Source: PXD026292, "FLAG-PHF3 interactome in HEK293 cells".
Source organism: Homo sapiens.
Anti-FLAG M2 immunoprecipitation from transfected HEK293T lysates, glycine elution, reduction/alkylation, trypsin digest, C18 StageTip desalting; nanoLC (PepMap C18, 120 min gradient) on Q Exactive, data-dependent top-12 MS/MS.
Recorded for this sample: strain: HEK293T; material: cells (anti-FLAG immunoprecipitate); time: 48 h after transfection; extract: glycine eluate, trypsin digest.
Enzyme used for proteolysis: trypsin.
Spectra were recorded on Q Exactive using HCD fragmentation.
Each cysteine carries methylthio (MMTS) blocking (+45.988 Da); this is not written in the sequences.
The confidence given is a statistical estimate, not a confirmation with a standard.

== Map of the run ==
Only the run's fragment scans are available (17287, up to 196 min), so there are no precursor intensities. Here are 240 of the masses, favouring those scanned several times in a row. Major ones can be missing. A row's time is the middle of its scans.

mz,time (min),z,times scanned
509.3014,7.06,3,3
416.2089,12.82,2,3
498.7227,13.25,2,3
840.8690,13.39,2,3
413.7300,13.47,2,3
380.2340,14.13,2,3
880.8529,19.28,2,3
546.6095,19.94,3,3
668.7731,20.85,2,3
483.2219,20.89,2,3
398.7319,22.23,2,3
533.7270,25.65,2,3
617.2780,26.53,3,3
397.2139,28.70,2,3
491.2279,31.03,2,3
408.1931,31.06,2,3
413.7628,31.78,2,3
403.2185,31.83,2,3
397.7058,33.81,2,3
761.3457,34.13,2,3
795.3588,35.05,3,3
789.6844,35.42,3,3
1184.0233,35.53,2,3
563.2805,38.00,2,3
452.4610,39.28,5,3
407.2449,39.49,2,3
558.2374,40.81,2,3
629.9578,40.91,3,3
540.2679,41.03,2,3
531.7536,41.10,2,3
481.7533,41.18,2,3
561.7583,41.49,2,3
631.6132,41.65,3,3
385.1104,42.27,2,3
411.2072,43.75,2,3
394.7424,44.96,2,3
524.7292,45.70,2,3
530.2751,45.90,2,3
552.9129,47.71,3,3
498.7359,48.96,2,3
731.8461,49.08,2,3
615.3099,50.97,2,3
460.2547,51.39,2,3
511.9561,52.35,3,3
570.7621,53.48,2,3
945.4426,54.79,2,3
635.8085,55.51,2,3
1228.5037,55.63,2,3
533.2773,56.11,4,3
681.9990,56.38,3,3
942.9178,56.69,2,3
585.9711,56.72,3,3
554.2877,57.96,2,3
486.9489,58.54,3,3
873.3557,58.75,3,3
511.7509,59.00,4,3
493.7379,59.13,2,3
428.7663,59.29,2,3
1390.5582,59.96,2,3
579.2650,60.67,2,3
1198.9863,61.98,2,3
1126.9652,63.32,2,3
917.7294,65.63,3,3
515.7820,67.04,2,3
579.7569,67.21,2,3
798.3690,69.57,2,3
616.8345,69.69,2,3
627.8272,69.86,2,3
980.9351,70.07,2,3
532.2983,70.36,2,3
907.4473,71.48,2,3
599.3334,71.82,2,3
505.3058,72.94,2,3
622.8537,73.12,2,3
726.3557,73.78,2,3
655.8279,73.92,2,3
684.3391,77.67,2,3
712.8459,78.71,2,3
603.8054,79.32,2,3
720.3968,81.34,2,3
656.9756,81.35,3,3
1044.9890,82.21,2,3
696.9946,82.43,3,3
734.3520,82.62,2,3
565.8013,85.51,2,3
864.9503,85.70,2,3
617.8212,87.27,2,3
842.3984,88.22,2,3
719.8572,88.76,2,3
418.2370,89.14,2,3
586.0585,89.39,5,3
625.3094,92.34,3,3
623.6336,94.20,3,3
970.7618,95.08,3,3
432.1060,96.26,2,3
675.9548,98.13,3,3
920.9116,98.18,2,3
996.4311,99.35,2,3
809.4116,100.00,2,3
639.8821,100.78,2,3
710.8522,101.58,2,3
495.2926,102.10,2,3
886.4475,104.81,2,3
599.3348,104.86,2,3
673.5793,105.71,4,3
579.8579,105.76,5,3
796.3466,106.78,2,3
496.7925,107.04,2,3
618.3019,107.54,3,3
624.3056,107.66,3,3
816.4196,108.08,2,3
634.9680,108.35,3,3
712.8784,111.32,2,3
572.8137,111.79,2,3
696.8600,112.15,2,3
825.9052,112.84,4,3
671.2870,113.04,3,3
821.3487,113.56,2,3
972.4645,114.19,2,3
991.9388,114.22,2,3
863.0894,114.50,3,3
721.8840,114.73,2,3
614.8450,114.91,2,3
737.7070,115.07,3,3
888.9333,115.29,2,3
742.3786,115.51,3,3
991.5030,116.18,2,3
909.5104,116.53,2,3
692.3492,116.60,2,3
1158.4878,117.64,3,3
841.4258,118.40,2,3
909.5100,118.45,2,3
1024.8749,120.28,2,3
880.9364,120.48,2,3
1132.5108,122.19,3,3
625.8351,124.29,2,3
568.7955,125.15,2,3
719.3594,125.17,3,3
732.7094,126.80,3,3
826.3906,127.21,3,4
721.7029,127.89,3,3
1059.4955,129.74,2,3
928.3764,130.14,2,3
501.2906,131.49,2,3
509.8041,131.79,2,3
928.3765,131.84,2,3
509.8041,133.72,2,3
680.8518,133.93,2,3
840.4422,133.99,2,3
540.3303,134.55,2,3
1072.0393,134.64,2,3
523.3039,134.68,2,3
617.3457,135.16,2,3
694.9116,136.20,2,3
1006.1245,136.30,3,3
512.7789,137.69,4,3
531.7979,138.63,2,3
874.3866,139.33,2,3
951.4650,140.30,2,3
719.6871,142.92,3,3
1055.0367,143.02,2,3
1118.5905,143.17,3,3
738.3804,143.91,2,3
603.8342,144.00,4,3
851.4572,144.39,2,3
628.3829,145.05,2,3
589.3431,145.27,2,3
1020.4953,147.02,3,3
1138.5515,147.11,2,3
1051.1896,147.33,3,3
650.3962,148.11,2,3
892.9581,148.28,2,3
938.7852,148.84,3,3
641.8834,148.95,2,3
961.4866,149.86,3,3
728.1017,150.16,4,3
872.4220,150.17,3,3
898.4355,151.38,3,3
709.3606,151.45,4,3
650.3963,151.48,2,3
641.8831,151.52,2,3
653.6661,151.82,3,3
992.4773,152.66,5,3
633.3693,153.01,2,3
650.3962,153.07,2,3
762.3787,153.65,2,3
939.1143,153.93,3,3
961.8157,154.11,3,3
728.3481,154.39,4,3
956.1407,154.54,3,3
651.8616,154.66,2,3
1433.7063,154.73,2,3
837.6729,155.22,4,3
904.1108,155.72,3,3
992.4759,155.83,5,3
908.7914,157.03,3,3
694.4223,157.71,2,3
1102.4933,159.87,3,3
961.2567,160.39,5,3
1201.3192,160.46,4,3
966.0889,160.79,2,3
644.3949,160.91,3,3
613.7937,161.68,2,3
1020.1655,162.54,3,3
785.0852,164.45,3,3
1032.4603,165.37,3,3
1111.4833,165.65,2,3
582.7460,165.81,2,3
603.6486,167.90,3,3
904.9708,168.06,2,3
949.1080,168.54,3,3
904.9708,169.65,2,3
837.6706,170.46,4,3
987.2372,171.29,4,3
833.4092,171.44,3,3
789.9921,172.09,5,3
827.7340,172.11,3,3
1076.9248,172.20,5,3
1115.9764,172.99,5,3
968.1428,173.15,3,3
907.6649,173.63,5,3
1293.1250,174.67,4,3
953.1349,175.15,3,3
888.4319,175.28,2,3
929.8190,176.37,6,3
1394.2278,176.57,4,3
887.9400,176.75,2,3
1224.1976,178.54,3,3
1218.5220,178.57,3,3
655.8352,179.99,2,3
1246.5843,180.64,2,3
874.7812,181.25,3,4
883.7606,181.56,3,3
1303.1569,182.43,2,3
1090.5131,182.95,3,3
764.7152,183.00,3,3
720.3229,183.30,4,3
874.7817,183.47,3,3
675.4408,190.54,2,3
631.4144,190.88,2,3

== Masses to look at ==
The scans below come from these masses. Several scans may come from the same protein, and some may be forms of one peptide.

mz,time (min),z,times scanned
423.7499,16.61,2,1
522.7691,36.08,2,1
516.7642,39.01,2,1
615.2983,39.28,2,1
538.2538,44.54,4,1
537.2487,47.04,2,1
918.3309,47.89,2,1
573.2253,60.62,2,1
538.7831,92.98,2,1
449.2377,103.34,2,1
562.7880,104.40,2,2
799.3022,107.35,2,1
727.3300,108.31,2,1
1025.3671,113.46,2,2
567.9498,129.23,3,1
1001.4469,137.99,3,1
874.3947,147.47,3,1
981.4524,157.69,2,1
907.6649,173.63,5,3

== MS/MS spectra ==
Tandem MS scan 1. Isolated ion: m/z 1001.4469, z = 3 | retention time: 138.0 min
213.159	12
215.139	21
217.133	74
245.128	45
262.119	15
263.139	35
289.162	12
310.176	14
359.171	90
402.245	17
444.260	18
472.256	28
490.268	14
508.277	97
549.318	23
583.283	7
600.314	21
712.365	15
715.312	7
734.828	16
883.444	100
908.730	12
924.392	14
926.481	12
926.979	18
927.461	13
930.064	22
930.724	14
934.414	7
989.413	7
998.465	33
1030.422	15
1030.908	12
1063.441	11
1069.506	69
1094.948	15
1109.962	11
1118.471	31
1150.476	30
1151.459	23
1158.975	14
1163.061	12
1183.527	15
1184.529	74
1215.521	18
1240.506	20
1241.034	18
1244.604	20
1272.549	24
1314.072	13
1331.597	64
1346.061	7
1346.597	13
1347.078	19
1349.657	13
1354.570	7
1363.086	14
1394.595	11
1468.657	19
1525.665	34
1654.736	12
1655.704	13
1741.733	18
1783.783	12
Candidates:
1. ITPFNLQEEM[+15.9949]EEGHFDADGNYFLNR | 0.99
Explained peaks: y2 = 289.162 | y3 = 402.245 | y4 = 549.318 | y7 = 883.444 | y8 = 998.465 | y9 = 1069.506 | y10 = 1184.529 | y11 = 1331.597 | y12 = 1468.657 | y12++ = 734.828 | y13 = 1525.665 | y14 = 1654.736 | y15 = 1783.783 | y17++ = 1030.422 | y18++ = 1094.948 | y19++ = 1158.975 | y20++ = 1215.521 | y21++ = 1272.549 | y22++ = 1346.061 | y23++ = 1394.595 | y23+++ = 930.064 | b2 = 215.139 | y19-NH3++ = 1150.476 | y22-CH4SO++ = 1314.072 | PF-CO internal = 217.133 | PF internal = 245.128 | FN internal = 262.119 | PFN internal = 359.171 | PFNL internal = 472.256 | PFNLQ internal = 600.314

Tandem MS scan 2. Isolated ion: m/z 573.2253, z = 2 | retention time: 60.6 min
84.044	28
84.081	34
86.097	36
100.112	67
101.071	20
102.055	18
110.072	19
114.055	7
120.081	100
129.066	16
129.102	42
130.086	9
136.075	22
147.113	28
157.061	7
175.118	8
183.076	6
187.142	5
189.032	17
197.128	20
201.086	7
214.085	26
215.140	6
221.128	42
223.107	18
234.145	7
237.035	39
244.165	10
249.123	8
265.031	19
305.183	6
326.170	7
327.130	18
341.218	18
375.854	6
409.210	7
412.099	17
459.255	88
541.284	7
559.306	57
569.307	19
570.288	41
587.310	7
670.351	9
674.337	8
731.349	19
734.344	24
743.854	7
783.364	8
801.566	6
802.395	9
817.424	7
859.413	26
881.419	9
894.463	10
Candidates:
1. DCFM[+15.9949]QPGGTK | 0.99
Explained peaks: y1 = 147.113 | y3 = 305.183 | y5 = 459.255 | y6 = 587.310 | y7 = 734.344 | y8 = 881.419 | b2 = 265.031 | b3 = 412.099 | y1-H2O = 129.102 | y1-NH3 = 130.086 | y5-H2O++ = 221.128 | y6-H2O = 569.307 | y6-NH3 = 570.288 | y7-CH4SO = 670.351 | y8-CH4SO = 817.424 | a2 = 237.035 | imm. Q-NH3 = 84.044 | imm. K-NH3 = 84.081 | imm. Q = 101.071 | imm. F = 120.081

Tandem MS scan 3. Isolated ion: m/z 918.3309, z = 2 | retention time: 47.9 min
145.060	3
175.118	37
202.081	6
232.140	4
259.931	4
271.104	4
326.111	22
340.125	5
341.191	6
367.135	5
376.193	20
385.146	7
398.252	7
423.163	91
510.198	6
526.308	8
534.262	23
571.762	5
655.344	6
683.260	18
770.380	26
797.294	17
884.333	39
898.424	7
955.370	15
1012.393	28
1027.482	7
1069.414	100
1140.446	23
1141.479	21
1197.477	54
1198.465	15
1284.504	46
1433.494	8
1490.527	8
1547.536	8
Candidates:
1. SGGSGGCSGAGGASNCGTGSGR | 0.99
Explained peaks: y1 = 175.118 | y2 = 232.140 | y4 = 376.193 | y6 = 534.262 | y7 = 683.260 | y8 = 797.294 | y9 = 884.333 | y10 = 955.370 | y11 = 1012.393 | y12 = 1069.414 | y13 = 1140.446 | y14 = 1197.477 | y15 = 1284.504 | y16 = 1433.494 | y17 = 1490.527 | y18 = 1547.536 | b2 = 145.060 | b3 = 202.081 | b4-H2O = 271.104 | b6-H2O = 385.146

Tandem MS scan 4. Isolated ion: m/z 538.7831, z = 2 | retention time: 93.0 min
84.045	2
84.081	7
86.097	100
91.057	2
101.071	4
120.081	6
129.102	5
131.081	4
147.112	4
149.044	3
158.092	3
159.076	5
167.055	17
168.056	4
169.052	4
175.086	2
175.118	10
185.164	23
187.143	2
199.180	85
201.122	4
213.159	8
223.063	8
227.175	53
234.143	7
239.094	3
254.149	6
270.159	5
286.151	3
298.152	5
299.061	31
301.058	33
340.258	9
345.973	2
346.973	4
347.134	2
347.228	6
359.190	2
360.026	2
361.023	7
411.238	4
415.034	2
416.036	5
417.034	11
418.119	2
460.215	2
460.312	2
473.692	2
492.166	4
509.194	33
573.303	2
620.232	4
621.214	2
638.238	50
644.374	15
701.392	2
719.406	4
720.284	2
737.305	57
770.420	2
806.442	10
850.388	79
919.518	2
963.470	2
Candidates:
1. LIIVEGCQR | 0.99
Explained peaks: y1 = 175.118 | y4 = 509.194 | y5 = 638.238 | y6 = 737.305 | y7 = 850.388 | y8 = 963.470 | b2 = 227.175 | b3 = 340.258 | y1-NH3 = 158.092 | y2-NH3 = 286.151 | y4-NH3 = 492.166 | y5-H2O = 620.232 | y5-NH3 = 621.214 | y6-NH3 = 720.284 | a2 = 199.180 | IV-CO internal = 185.164 | IV internal = 213.159 | imm. E-H2O = 84.045 | imm. L/I = 86.097 | imm. Q = 101.071

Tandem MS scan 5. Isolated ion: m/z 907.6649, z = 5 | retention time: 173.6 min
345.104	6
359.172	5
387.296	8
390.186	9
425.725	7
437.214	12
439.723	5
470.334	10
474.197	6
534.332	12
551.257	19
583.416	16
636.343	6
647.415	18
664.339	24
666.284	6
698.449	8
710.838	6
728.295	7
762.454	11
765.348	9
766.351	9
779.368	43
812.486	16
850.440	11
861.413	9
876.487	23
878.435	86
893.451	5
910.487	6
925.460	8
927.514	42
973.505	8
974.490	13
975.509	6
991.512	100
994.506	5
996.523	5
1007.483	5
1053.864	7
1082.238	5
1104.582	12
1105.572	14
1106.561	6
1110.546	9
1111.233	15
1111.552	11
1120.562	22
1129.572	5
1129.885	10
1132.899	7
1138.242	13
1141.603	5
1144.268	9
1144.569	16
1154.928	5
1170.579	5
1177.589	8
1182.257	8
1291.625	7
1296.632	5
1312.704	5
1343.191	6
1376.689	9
Candidates:
1. LYGSSCSRLGFKNSDVNIDIQFPAIMSQPDVLLLVQECLK picked at isotope +1 | 0.45
2. LYGSSCSRLGFKNSDVN[+0.9840]IDIQFPAIMSQPDVLLLVQECLK | 0.05
3. LYGSSCSRLGFKN[+0.9840]SDVNIDIQFPAIMSQPDVLLLVQECLK | 0.05
Explained peaks, taking the likeliest candidate: y5 = 666.284 | y7 = 878.435 | y7++ = 439.723 | y8 = 991.512 | y9 = 1104.582 | y17++ = 973.505 | y7-NH3 = 861.413 | y8-NH3 = 974.490 | b14-NH3++ = 765.348

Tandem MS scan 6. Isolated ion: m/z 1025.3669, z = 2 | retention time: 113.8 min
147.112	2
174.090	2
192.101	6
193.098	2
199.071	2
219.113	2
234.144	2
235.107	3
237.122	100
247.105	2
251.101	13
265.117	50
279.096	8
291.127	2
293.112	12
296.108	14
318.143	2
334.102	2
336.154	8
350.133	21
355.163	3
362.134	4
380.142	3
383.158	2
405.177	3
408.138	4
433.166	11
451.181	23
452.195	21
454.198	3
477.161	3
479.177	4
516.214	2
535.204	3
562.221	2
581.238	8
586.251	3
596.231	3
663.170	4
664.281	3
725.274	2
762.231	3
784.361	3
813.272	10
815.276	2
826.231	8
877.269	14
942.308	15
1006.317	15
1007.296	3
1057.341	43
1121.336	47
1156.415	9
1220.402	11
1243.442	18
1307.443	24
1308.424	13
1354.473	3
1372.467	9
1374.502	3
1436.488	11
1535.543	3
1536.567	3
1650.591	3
Candidates:
1. TYADYESVN[+0.9840]ECM[+15.9949]EGVCK | 0.95
Explained peaks: y1 = 147.112 | y2 = 296.108 | y4 = 452.195 | y5 = 581.238 | y7 = 877.269 | y8 = 1006.317 | y9 = 1121.336 | y10 = 1220.402 | y11 = 1307.443 | y12 = 1436.488 | b2 = 265.117 | b3 = 336.154 | b4 = 451.181 | y7-CH4SO = 813.272 | y8-CH4SO = 942.308 | y9-CH4SO = 1057.341 | y11-CH4SO = 1243.442 | y13-CH4SO = 1535.543 | b2-H2O = 247.105 | b3-H2O = 318.143 | b4-H2O = 433.166 | b5-H2O = 596.231 | b6-H2O = 725.274 | b10-NH3 = 1156.415 | a2 = 237.122 | YA internal = 235.107 | DY-CO internal = 251.101 | DY internal = 279.096 | YE internal = 293.112 | M[+15.9949]EG internal = 334.102 | YAD internal = 350.133 | YES-H2O internal = 362.134 | YES internal = 380.142 | DYE internal = 408.138 | ADYE internal = 479.177

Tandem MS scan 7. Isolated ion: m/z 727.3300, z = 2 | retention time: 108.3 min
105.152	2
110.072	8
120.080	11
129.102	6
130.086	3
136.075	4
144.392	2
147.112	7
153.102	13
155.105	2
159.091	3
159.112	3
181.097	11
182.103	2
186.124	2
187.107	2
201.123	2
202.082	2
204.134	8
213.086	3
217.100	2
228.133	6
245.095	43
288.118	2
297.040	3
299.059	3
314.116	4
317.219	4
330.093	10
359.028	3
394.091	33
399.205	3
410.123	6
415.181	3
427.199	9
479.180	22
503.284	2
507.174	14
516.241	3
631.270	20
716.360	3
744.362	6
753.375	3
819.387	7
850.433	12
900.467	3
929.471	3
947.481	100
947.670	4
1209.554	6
Candidates:
1. PM[+15.9949]CIPPSYADLGK | 0.95
Explained peaks: y1 = 147.112 | y2 = 204.134 | y3 = 317.219 | y5 = 503.284 | y7 = 753.375 | y8 = 850.433 | y9 = 947.481 | y11 = 1209.554 | b2 = 245.095 | b3 = 394.091 | b4 = 507.174 | y1-H2O = 129.102 | y1-NH3 = 130.086 | y2-H2O = 186.124 | y2-NH3 = 187.107 | y9-H2O = 929.471 | b2-CH4SO = 181.097 | b3-CH4SO = 330.093 | a2 = 217.100 | a4 = 479.180 | M[+15.9949]C internal = 297.040 | M[+15.9949]CI internal = 410.123 | PPSYA internal = 516.241 | PPSYAD internal = 631.270 | imm. Y = 136.075

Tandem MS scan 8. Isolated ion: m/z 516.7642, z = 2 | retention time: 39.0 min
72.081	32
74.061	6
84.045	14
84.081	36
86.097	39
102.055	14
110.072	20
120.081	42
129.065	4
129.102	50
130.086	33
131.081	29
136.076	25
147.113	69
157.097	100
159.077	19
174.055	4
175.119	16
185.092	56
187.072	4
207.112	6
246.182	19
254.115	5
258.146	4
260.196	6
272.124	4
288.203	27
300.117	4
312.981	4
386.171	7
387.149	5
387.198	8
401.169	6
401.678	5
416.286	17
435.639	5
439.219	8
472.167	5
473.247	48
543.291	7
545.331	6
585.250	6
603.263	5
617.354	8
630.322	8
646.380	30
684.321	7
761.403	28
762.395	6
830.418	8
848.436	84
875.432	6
Candidates:
1. SPSDTEGLVK | 0.99
Explained peaks: y1 = 147.113 | y2 = 246.182 | y4 = 416.286 | y5 = 545.331 | y6 = 646.380 | y7 = 761.403 | y8 = 848.436 | y9++ = 473.247 | b2 = 185.092 | b3 = 272.124 | b4 = 387.149 | y1-H2O = 129.102 | y1-NH3 = 130.086 | y8-H2O = 830.418 | b3-H2O = 254.115 | a2 = 157.097 | EG-CO internal = 159.077 | EG internal = 187.072 | PSD internal = 300.117 | PSDT internal = 401.169 | imm. V = 72.081 | imm. T = 74.061 | imm. E-H2O = 84.045 | imm. K-NH3 = 84.081 | imm. L/I = 86.097 | imm. E = 102.055

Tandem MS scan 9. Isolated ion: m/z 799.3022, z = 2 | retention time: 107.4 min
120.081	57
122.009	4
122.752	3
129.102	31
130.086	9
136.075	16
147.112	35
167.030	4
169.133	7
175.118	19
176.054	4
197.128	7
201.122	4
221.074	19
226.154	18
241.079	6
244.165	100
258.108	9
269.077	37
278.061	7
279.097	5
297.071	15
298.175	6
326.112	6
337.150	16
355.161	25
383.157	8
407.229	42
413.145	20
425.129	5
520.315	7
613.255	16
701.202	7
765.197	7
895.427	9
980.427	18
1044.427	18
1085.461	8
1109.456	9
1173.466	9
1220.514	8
Candidates:
1. FCQECNNM[+15.9949]LYPK | 0.99
Explained peaks: y1 = 147.112 | y2 = 244.165 | y3 = 407.229 | y4 = 520.315 | y7 = 895.427 | y8 = 1044.427 | y9 = 1173.466 | b2 = 297.071 | b3 = 425.129 | y1-H2O = 129.102 | y1-NH3 = 130.086 | y2-H2O = 226.154 | y8-CH4SO = 980.427 | a2 = 269.077 | QE internal = 258.108 | CQ internal = 278.061 | imm. F = 120.081 | imm. Y = 136.075

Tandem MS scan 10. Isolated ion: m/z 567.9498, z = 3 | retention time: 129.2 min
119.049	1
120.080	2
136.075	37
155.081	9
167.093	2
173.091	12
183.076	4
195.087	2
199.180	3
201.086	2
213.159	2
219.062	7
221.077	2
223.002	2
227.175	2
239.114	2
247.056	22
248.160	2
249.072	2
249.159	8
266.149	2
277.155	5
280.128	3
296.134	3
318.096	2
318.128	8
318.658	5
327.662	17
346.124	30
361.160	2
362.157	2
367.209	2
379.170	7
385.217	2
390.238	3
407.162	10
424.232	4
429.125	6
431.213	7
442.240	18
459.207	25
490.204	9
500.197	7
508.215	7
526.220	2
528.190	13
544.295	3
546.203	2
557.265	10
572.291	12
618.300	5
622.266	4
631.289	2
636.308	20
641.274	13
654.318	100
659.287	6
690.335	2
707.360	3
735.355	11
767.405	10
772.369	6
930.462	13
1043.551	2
Candidates:
1. EAPCVLIYIPDGHTK | 0.99
Explained peaks: y2 = 248.160 | y3 = 385.217 | y4 = 442.240 | y5 = 557.265 | y6 = 654.318 | y6++ = 327.662 | y7 = 767.405 | y8 = 930.462 | y9 = 1043.551 | b2 = 201.086 | b5 = 546.203 | b6 = 659.287 | b7 = 772.369 | y3-H2O = 367.209 | y4-H2O = 424.232 | y6-H2O = 636.308 | y6-H2O++ = 318.658 | b2-H2O = 183.076 | b3-H2O = 280.128 | b4-H2O = 429.125 | b5-H2O = 528.190 | b6-H2O = 641.274 | a2 = 173.091 | a6 = 631.289 | GH-CO internal = 167.093 | GH internal = 195.087 | LI-CO internal = 199.180 | VL internal = 213.159 | PC-CO internal = 219.062 | CV-CO internal = 221.077 | LI internal = 227.175 | HT internal = 239.114 | PC internal = 247.056 | CV internal = 249.072 | IY-CO internal = 249.159 | IY internal = 277.155 | GHT internal = 296.134 | APC internal = 318.096 | PCV internal = 346.124 | CVL internal = 362.157 | LIY internal = 390.238 | PCVL internal = 459.207 | PDGHT internal = 508.215 | PCVLI internal = 572.291 | PCVLIY internal = 735.355 | imm. Y = 136.075

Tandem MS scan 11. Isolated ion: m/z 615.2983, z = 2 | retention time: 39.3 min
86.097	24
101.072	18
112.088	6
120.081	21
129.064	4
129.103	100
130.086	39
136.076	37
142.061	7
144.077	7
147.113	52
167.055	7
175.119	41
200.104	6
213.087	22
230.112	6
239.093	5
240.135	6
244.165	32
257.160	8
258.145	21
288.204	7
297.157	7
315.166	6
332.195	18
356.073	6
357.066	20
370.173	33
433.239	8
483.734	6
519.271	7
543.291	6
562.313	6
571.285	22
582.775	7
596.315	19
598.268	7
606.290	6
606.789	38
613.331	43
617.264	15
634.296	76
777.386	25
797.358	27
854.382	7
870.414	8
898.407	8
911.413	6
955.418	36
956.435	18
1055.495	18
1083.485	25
Candidates:
1. RSFQDYTGQK | 0.99
Explained peaks: y1 = 147.113 | y3 = 332.195 | y4 = 433.239 | y5 = 596.315 | b4 = 519.271 | b5 = 634.296 | b6 = 797.358 | b7 = 898.407 | b8 = 955.418 | b9 = 1083.485 | y1-H2O = 129.103 | y1-NH3 = 130.086 | y2-H2O = 257.160 | y2-NH3 = 258.145 | y3-NH3 = 315.166 | y9-H2O = 1055.495 | b5-NH3 = 617.264 | a7 = 870.414 | prec-H2O++ = 606.290 | prec-NH3++ = 606.789 | imm. Q = 101.072 | imm. R-NH3 = 112.088 | imm. F = 120.081 | imm. Y = 136.076

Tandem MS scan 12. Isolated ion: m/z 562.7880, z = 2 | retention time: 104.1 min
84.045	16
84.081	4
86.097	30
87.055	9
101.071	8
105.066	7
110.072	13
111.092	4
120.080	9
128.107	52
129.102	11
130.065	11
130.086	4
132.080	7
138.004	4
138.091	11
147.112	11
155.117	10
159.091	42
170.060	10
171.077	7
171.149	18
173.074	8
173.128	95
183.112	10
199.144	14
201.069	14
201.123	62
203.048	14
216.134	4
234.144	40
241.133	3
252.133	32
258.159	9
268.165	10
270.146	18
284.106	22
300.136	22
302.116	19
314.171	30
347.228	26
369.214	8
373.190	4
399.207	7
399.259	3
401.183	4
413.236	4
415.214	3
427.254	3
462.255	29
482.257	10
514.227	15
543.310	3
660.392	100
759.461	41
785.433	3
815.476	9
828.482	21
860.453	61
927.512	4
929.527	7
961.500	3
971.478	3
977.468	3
Candidates: no peptide assigned

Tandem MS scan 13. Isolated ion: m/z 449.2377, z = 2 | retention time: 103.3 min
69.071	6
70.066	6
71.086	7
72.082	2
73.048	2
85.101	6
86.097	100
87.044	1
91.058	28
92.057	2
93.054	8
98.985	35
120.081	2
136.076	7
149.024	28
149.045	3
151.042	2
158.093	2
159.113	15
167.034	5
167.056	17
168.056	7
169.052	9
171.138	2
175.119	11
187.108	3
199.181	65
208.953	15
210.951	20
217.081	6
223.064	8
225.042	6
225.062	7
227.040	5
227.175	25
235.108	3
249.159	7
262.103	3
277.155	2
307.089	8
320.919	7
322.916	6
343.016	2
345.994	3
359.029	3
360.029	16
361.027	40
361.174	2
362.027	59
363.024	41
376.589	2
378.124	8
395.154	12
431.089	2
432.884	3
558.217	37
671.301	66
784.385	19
Candidates:
1. ILLYACR | 0.99
Explained peaks: y1 = 175.119 | y3 = 395.154 | y4 = 558.217 | y5 = 671.301 | y6 = 784.385 | b2 = 227.175 | y1-NH3 = 158.093 | y2-NH3 = 307.089 | y3-NH3 = 378.124 | a2 = 199.181 | YA internal = 235.108 | LY-CO internal = 249.159 | LY internal = 277.155 | imm. L/I = 86.097 | imm. Y = 136.076

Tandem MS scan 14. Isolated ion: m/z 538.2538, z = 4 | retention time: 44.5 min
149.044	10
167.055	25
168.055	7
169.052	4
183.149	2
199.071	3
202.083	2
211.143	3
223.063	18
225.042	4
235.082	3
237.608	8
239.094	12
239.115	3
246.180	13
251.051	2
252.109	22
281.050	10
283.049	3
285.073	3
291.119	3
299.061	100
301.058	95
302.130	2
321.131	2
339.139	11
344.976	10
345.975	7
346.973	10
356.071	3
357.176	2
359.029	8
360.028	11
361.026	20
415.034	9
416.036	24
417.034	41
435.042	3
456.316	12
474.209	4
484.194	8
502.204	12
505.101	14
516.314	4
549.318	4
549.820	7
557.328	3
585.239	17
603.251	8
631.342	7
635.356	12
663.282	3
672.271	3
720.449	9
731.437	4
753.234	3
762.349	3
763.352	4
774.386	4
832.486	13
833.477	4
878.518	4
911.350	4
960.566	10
Candidates:
1. HNSYTCEATHKTSTSPIVK | 0.99
Explained peaks: y2 = 246.180 | y4 = 456.316 | y7 = 731.437 | y8 = 832.486 | y9 = 960.566 | y10++ = 549.318 | y12++ = 635.356 | y14++ = 774.386 | b2 = 252.109 | b3 = 339.139 | b4 = 502.204 | b5 = 603.251 | b5++ = 302.130 | b2-NH3 = 235.082 | b3-H2O = 321.131 | b4-H2O = 484.194 | b5-H2O = 585.239 | a4 = 474.209

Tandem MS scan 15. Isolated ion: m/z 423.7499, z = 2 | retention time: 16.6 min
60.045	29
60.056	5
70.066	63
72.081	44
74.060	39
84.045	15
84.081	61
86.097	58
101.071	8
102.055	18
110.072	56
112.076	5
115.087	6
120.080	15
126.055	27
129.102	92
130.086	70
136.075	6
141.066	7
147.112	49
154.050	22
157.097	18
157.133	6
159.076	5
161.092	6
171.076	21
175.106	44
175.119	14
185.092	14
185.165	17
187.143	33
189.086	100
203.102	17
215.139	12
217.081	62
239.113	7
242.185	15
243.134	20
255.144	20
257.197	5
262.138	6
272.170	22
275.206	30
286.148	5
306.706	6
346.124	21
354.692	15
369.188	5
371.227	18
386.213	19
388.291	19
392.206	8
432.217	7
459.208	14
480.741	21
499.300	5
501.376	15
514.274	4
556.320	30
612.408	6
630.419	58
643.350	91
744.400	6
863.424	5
Candidates:
1. SEELIKK | 0.85
Explained peaks: y1 = 147.112 | y2 = 275.206 | y3 = 388.291 | y4 = 501.376 | y5 = 630.419 | b2 = 217.081 | b3 = 346.124 | b4 = 459.208 | y1-H2O = 129.102 | y1-NH3 = 130.086 | y2-H2O = 257.197 | y5-H2O = 612.408 | y5-H2O++ = 306.706 | y6-H2O++ = 371.227 | a1 = 60.045 | a2 = 189.086 | imm. E-H2O = 84.045 | imm. K-NH3 = 84.081 | imm. L/I = 86.097 | imm. E = 102.055

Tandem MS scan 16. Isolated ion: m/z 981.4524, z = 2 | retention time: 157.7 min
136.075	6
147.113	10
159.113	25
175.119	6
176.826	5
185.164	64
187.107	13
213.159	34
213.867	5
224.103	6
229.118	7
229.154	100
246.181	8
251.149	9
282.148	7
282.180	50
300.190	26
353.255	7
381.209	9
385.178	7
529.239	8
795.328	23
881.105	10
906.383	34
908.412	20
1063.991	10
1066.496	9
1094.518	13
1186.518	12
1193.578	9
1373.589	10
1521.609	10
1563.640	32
Candidates:
1. IVSVGDDQEIHIYDCPI | 0.90
Explained peaks: y2 = 229.154 | y7 = 906.383 | y13 = 1563.640 | b2 = 213.159 | b3 = 300.190 | b11 = 1193.578 | y11-H2O = 1373.589 | b3-H2O = 282.180 | a2 = 185.164 | VS-CO internal = 159.113 | VS internal = 187.107 | IH internal = 251.149 | HIYD internal = 529.239 | imm. Y = 136.075

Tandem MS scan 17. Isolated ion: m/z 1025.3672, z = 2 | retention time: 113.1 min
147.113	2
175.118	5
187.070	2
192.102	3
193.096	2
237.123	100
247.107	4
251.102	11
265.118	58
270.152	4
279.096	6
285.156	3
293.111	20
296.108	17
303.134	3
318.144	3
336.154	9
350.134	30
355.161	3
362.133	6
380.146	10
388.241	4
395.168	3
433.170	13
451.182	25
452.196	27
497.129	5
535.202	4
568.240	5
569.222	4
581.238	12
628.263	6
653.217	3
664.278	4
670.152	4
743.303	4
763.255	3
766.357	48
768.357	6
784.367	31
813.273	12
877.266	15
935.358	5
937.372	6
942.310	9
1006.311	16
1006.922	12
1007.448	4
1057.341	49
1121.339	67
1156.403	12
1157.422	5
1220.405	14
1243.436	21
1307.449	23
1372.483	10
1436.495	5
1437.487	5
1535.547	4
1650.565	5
The same precursor as scan 6. Recurring here: that scan's y4, y5, y7, y8, y9, y10, y11 and y12.
Candidates:
1. TYADYESVN[+0.9840]ECM[+15.9949]EGVCK | 0.99
Explained peaks: y1 = 147.113 | y2 = 296.108 | y4 = 452.196 | y5 = 581.238 | y7 = 877.266 | y8 = 1006.311 | y9 = 1121.339 | y10 = 1220.405 | y11 = 1307.449 | y12 = 1436.495 | b2 = 265.118 | b3 = 336.154 | b4 = 451.182 | y6-CH4SO = 664.278 | y7-CH4SO = 813.273 | y8-CH4SO = 942.310 | y9-CH4SO = 1057.341 | y10-CH4SO = 1156.403 | y11-CH4SO = 1243.436 | y12-CH4SO = 1372.483 | y13-CH4SO = 1535.547 | y14-CH4SO = 1650.565 | b2-H2O = 247.107 | b3-H2O = 318.144 | b4-H2O = 433.170 | a2 = 237.123 | AD internal = 187.070 | DY-CO internal = 251.102 | DY internal = 279.096 | YE internal = 293.111 | YAD internal = 350.134 | YES-H2O internal = 362.133 | YES internal = 380.146 | y12 isotope = 1437.487

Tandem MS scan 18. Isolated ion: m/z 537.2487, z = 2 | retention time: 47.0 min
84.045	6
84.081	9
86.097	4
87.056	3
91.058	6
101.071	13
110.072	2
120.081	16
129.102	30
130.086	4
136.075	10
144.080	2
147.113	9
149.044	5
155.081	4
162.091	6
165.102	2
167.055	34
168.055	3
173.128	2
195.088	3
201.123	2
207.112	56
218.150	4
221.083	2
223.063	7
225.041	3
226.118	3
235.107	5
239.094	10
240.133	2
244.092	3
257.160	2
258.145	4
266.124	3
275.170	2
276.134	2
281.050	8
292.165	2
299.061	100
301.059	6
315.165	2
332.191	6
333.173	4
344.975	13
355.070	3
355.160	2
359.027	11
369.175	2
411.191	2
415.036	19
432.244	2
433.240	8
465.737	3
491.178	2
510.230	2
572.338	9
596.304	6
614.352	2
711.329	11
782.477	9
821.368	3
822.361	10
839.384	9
Against scan 11, this peptide measures about 156.10 Da lighter. Recurring here: scan 11's y1, y3, y4 and y5.
Candidates:
1. SFQDYTGQK | 0.99
Explained peaks: y1 = 147.113 | y2 = 275.170 | y3 = 332.191 | y4 = 433.240 | y5 = 596.304 | y6 = 711.329 | y7 = 839.384 | b2 = 235.107 | y1-H2O = 129.102 | y1-NH3 = 130.086 | y2-H2O = 257.160 | y2-NH3 = 258.145 | y3-NH3 = 315.165 | y7-H2O = 821.368 | y7-NH3 = 822.361 | y7-H2O++ = 411.191 | a2 = 207.112 | imm. Q-NH3 = 84.045 | imm. K-NH3 = 84.081 | imm. Q = 101.071 | imm. F = 120.081 | imm. Y = 136.075

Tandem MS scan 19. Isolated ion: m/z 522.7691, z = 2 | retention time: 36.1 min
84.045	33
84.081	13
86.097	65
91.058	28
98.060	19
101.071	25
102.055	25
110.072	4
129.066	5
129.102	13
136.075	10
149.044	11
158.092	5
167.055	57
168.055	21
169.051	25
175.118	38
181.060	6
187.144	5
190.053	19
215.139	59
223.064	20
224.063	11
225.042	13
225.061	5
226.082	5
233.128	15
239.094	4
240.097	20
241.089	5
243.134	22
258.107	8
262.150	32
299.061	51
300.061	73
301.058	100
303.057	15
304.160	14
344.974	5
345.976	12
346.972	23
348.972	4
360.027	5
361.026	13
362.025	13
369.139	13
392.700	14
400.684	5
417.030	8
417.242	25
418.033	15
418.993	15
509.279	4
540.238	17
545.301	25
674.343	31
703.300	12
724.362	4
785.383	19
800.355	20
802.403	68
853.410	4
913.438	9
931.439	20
Candidates:
1. LEQEQLER | 0.99
Explained peaks: y1 = 175.118 | y2 = 304.160 | y3 = 417.242 | y4 = 545.301 | y5 = 674.343 | y6 = 802.403 | y7 = 931.439 | b2 = 243.134 | y1-NH3 = 158.092 | y6-NH3 = 785.383 | y6-H2O++ = 392.700 | y7-H2O = 913.438 | a2 = 215.139 | imm. E-H2O = 84.045 | imm. L/I = 86.097 | imm. Q = 101.071 | imm. E = 102.055

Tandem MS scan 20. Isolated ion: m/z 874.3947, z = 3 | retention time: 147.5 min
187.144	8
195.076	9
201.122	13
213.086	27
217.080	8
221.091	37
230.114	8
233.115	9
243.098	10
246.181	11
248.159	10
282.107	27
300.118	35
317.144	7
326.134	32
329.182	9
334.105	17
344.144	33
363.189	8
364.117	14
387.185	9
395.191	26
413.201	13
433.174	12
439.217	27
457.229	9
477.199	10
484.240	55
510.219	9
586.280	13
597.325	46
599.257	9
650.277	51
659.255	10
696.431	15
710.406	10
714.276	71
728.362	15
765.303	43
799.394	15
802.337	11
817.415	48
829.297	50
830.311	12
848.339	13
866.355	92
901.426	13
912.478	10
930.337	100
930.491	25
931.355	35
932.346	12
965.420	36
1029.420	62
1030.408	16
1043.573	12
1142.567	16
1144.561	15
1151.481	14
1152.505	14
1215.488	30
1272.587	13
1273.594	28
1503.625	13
Candidates:
1. YGLPDSLAILSEM[+15.9949]GEVTDGMM[+31.9898]DTK | 0.20
2. YGLPDSLAILSEM[+15.9949]GEVTDGM[+31.9898]MDTK | 0.20
Explained peaks, taking the likeliest candidate: y2 = 248.159 | y3 = 363.189 | y6 = 714.276 | y7 = 829.297 | y8 = 930.337 | y9 = 1029.420 | y11 = 1215.488 | b2 = 221.091 | b8 = 817.415 | b9 = 930.491 | b10 = 1043.573 | b7-H2O = 728.362 | b8-H2O = 799.394 | b9-H2O = 912.478 | PDS-H2O internal = 282.107 | PDS internal = 300.118 | EM[+15.9949]G internal = 334.105 | SEM[+15.9949] internal = 364.117 | DSLA internal = 387.185 | LPDS internal = 413.201 | M[+15.9949]GEV internal = 433.174 | LSEM[+15.9949] internal = 477.199 | PDSLA internal = 484.240 | PDSLAI internal = 597.325

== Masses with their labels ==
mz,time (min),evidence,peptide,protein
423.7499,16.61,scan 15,SEELIKK,-
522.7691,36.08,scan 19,LEQEQLER,ENAH
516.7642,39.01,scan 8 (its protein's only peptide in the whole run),SPSDTEGLVK,MPZL1 (rests on one peptide)
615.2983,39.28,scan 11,RSFQDYTGQK,ZCCHC17
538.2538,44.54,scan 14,HNSYTCEATHKTSTSPIVK,-
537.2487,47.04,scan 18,SFQDYTGQK,ZCCHC17
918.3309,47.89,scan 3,SGGSGGCSGAGGASNCGTGSGR,SPCS2
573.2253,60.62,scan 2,DCFM[+15.9949]QPGGTK,ZCCHC17
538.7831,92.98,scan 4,LIIVEGCQR,ATP1A1 (or a close relative)
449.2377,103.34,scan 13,ILLYACR,POLR2I
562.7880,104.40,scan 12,not assigned,-
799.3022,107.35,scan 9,FCQECNNM[+15.9949]LYPK,POLR2I
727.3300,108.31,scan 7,PM[+15.9949]CIPPSYADLGK,VDAC2
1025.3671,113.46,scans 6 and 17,TYADYESVN[+0.9840]ECM[+15.9949]EGVCK,ERH
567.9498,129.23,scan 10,EAPCVLIYIPDGHTK,EPRS1
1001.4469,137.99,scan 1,ITPFNLQEEM[+15.9949]EEGHFDADGNYFLNR,CD2BP2
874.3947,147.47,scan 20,YGLPDSLAILSEM[+15.9949]GEVTDGMM[+31.9898]DTK (only a guess),"CCDC47, if the peptide is right"
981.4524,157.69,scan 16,IVSVGDDQEIHIYDCPI,SKIC8
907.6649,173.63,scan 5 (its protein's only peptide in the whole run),LYGSSCSRLGFKNSDVNIDIQFPAIMSQPDVLLLVQECLK picked at isotope +1 (only a guess),"TUT7, if the peptide is right (rests on one peptide)"

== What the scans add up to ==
- Scans 2, 11 and 18: 3 peptides of Zinc finger CCHC domain-containing protein 17 (ZCCHC17, Q9NP64). These scans cover residues 113-122 and 145-154 of its 241 residues.
- Scans 9 and 13: 2 peptides of DNA-directed RNA polymerase II subunit RPB9 (POLR2I, P36954). These scans cover residues 16-27 and 34-40 of its 125 residues.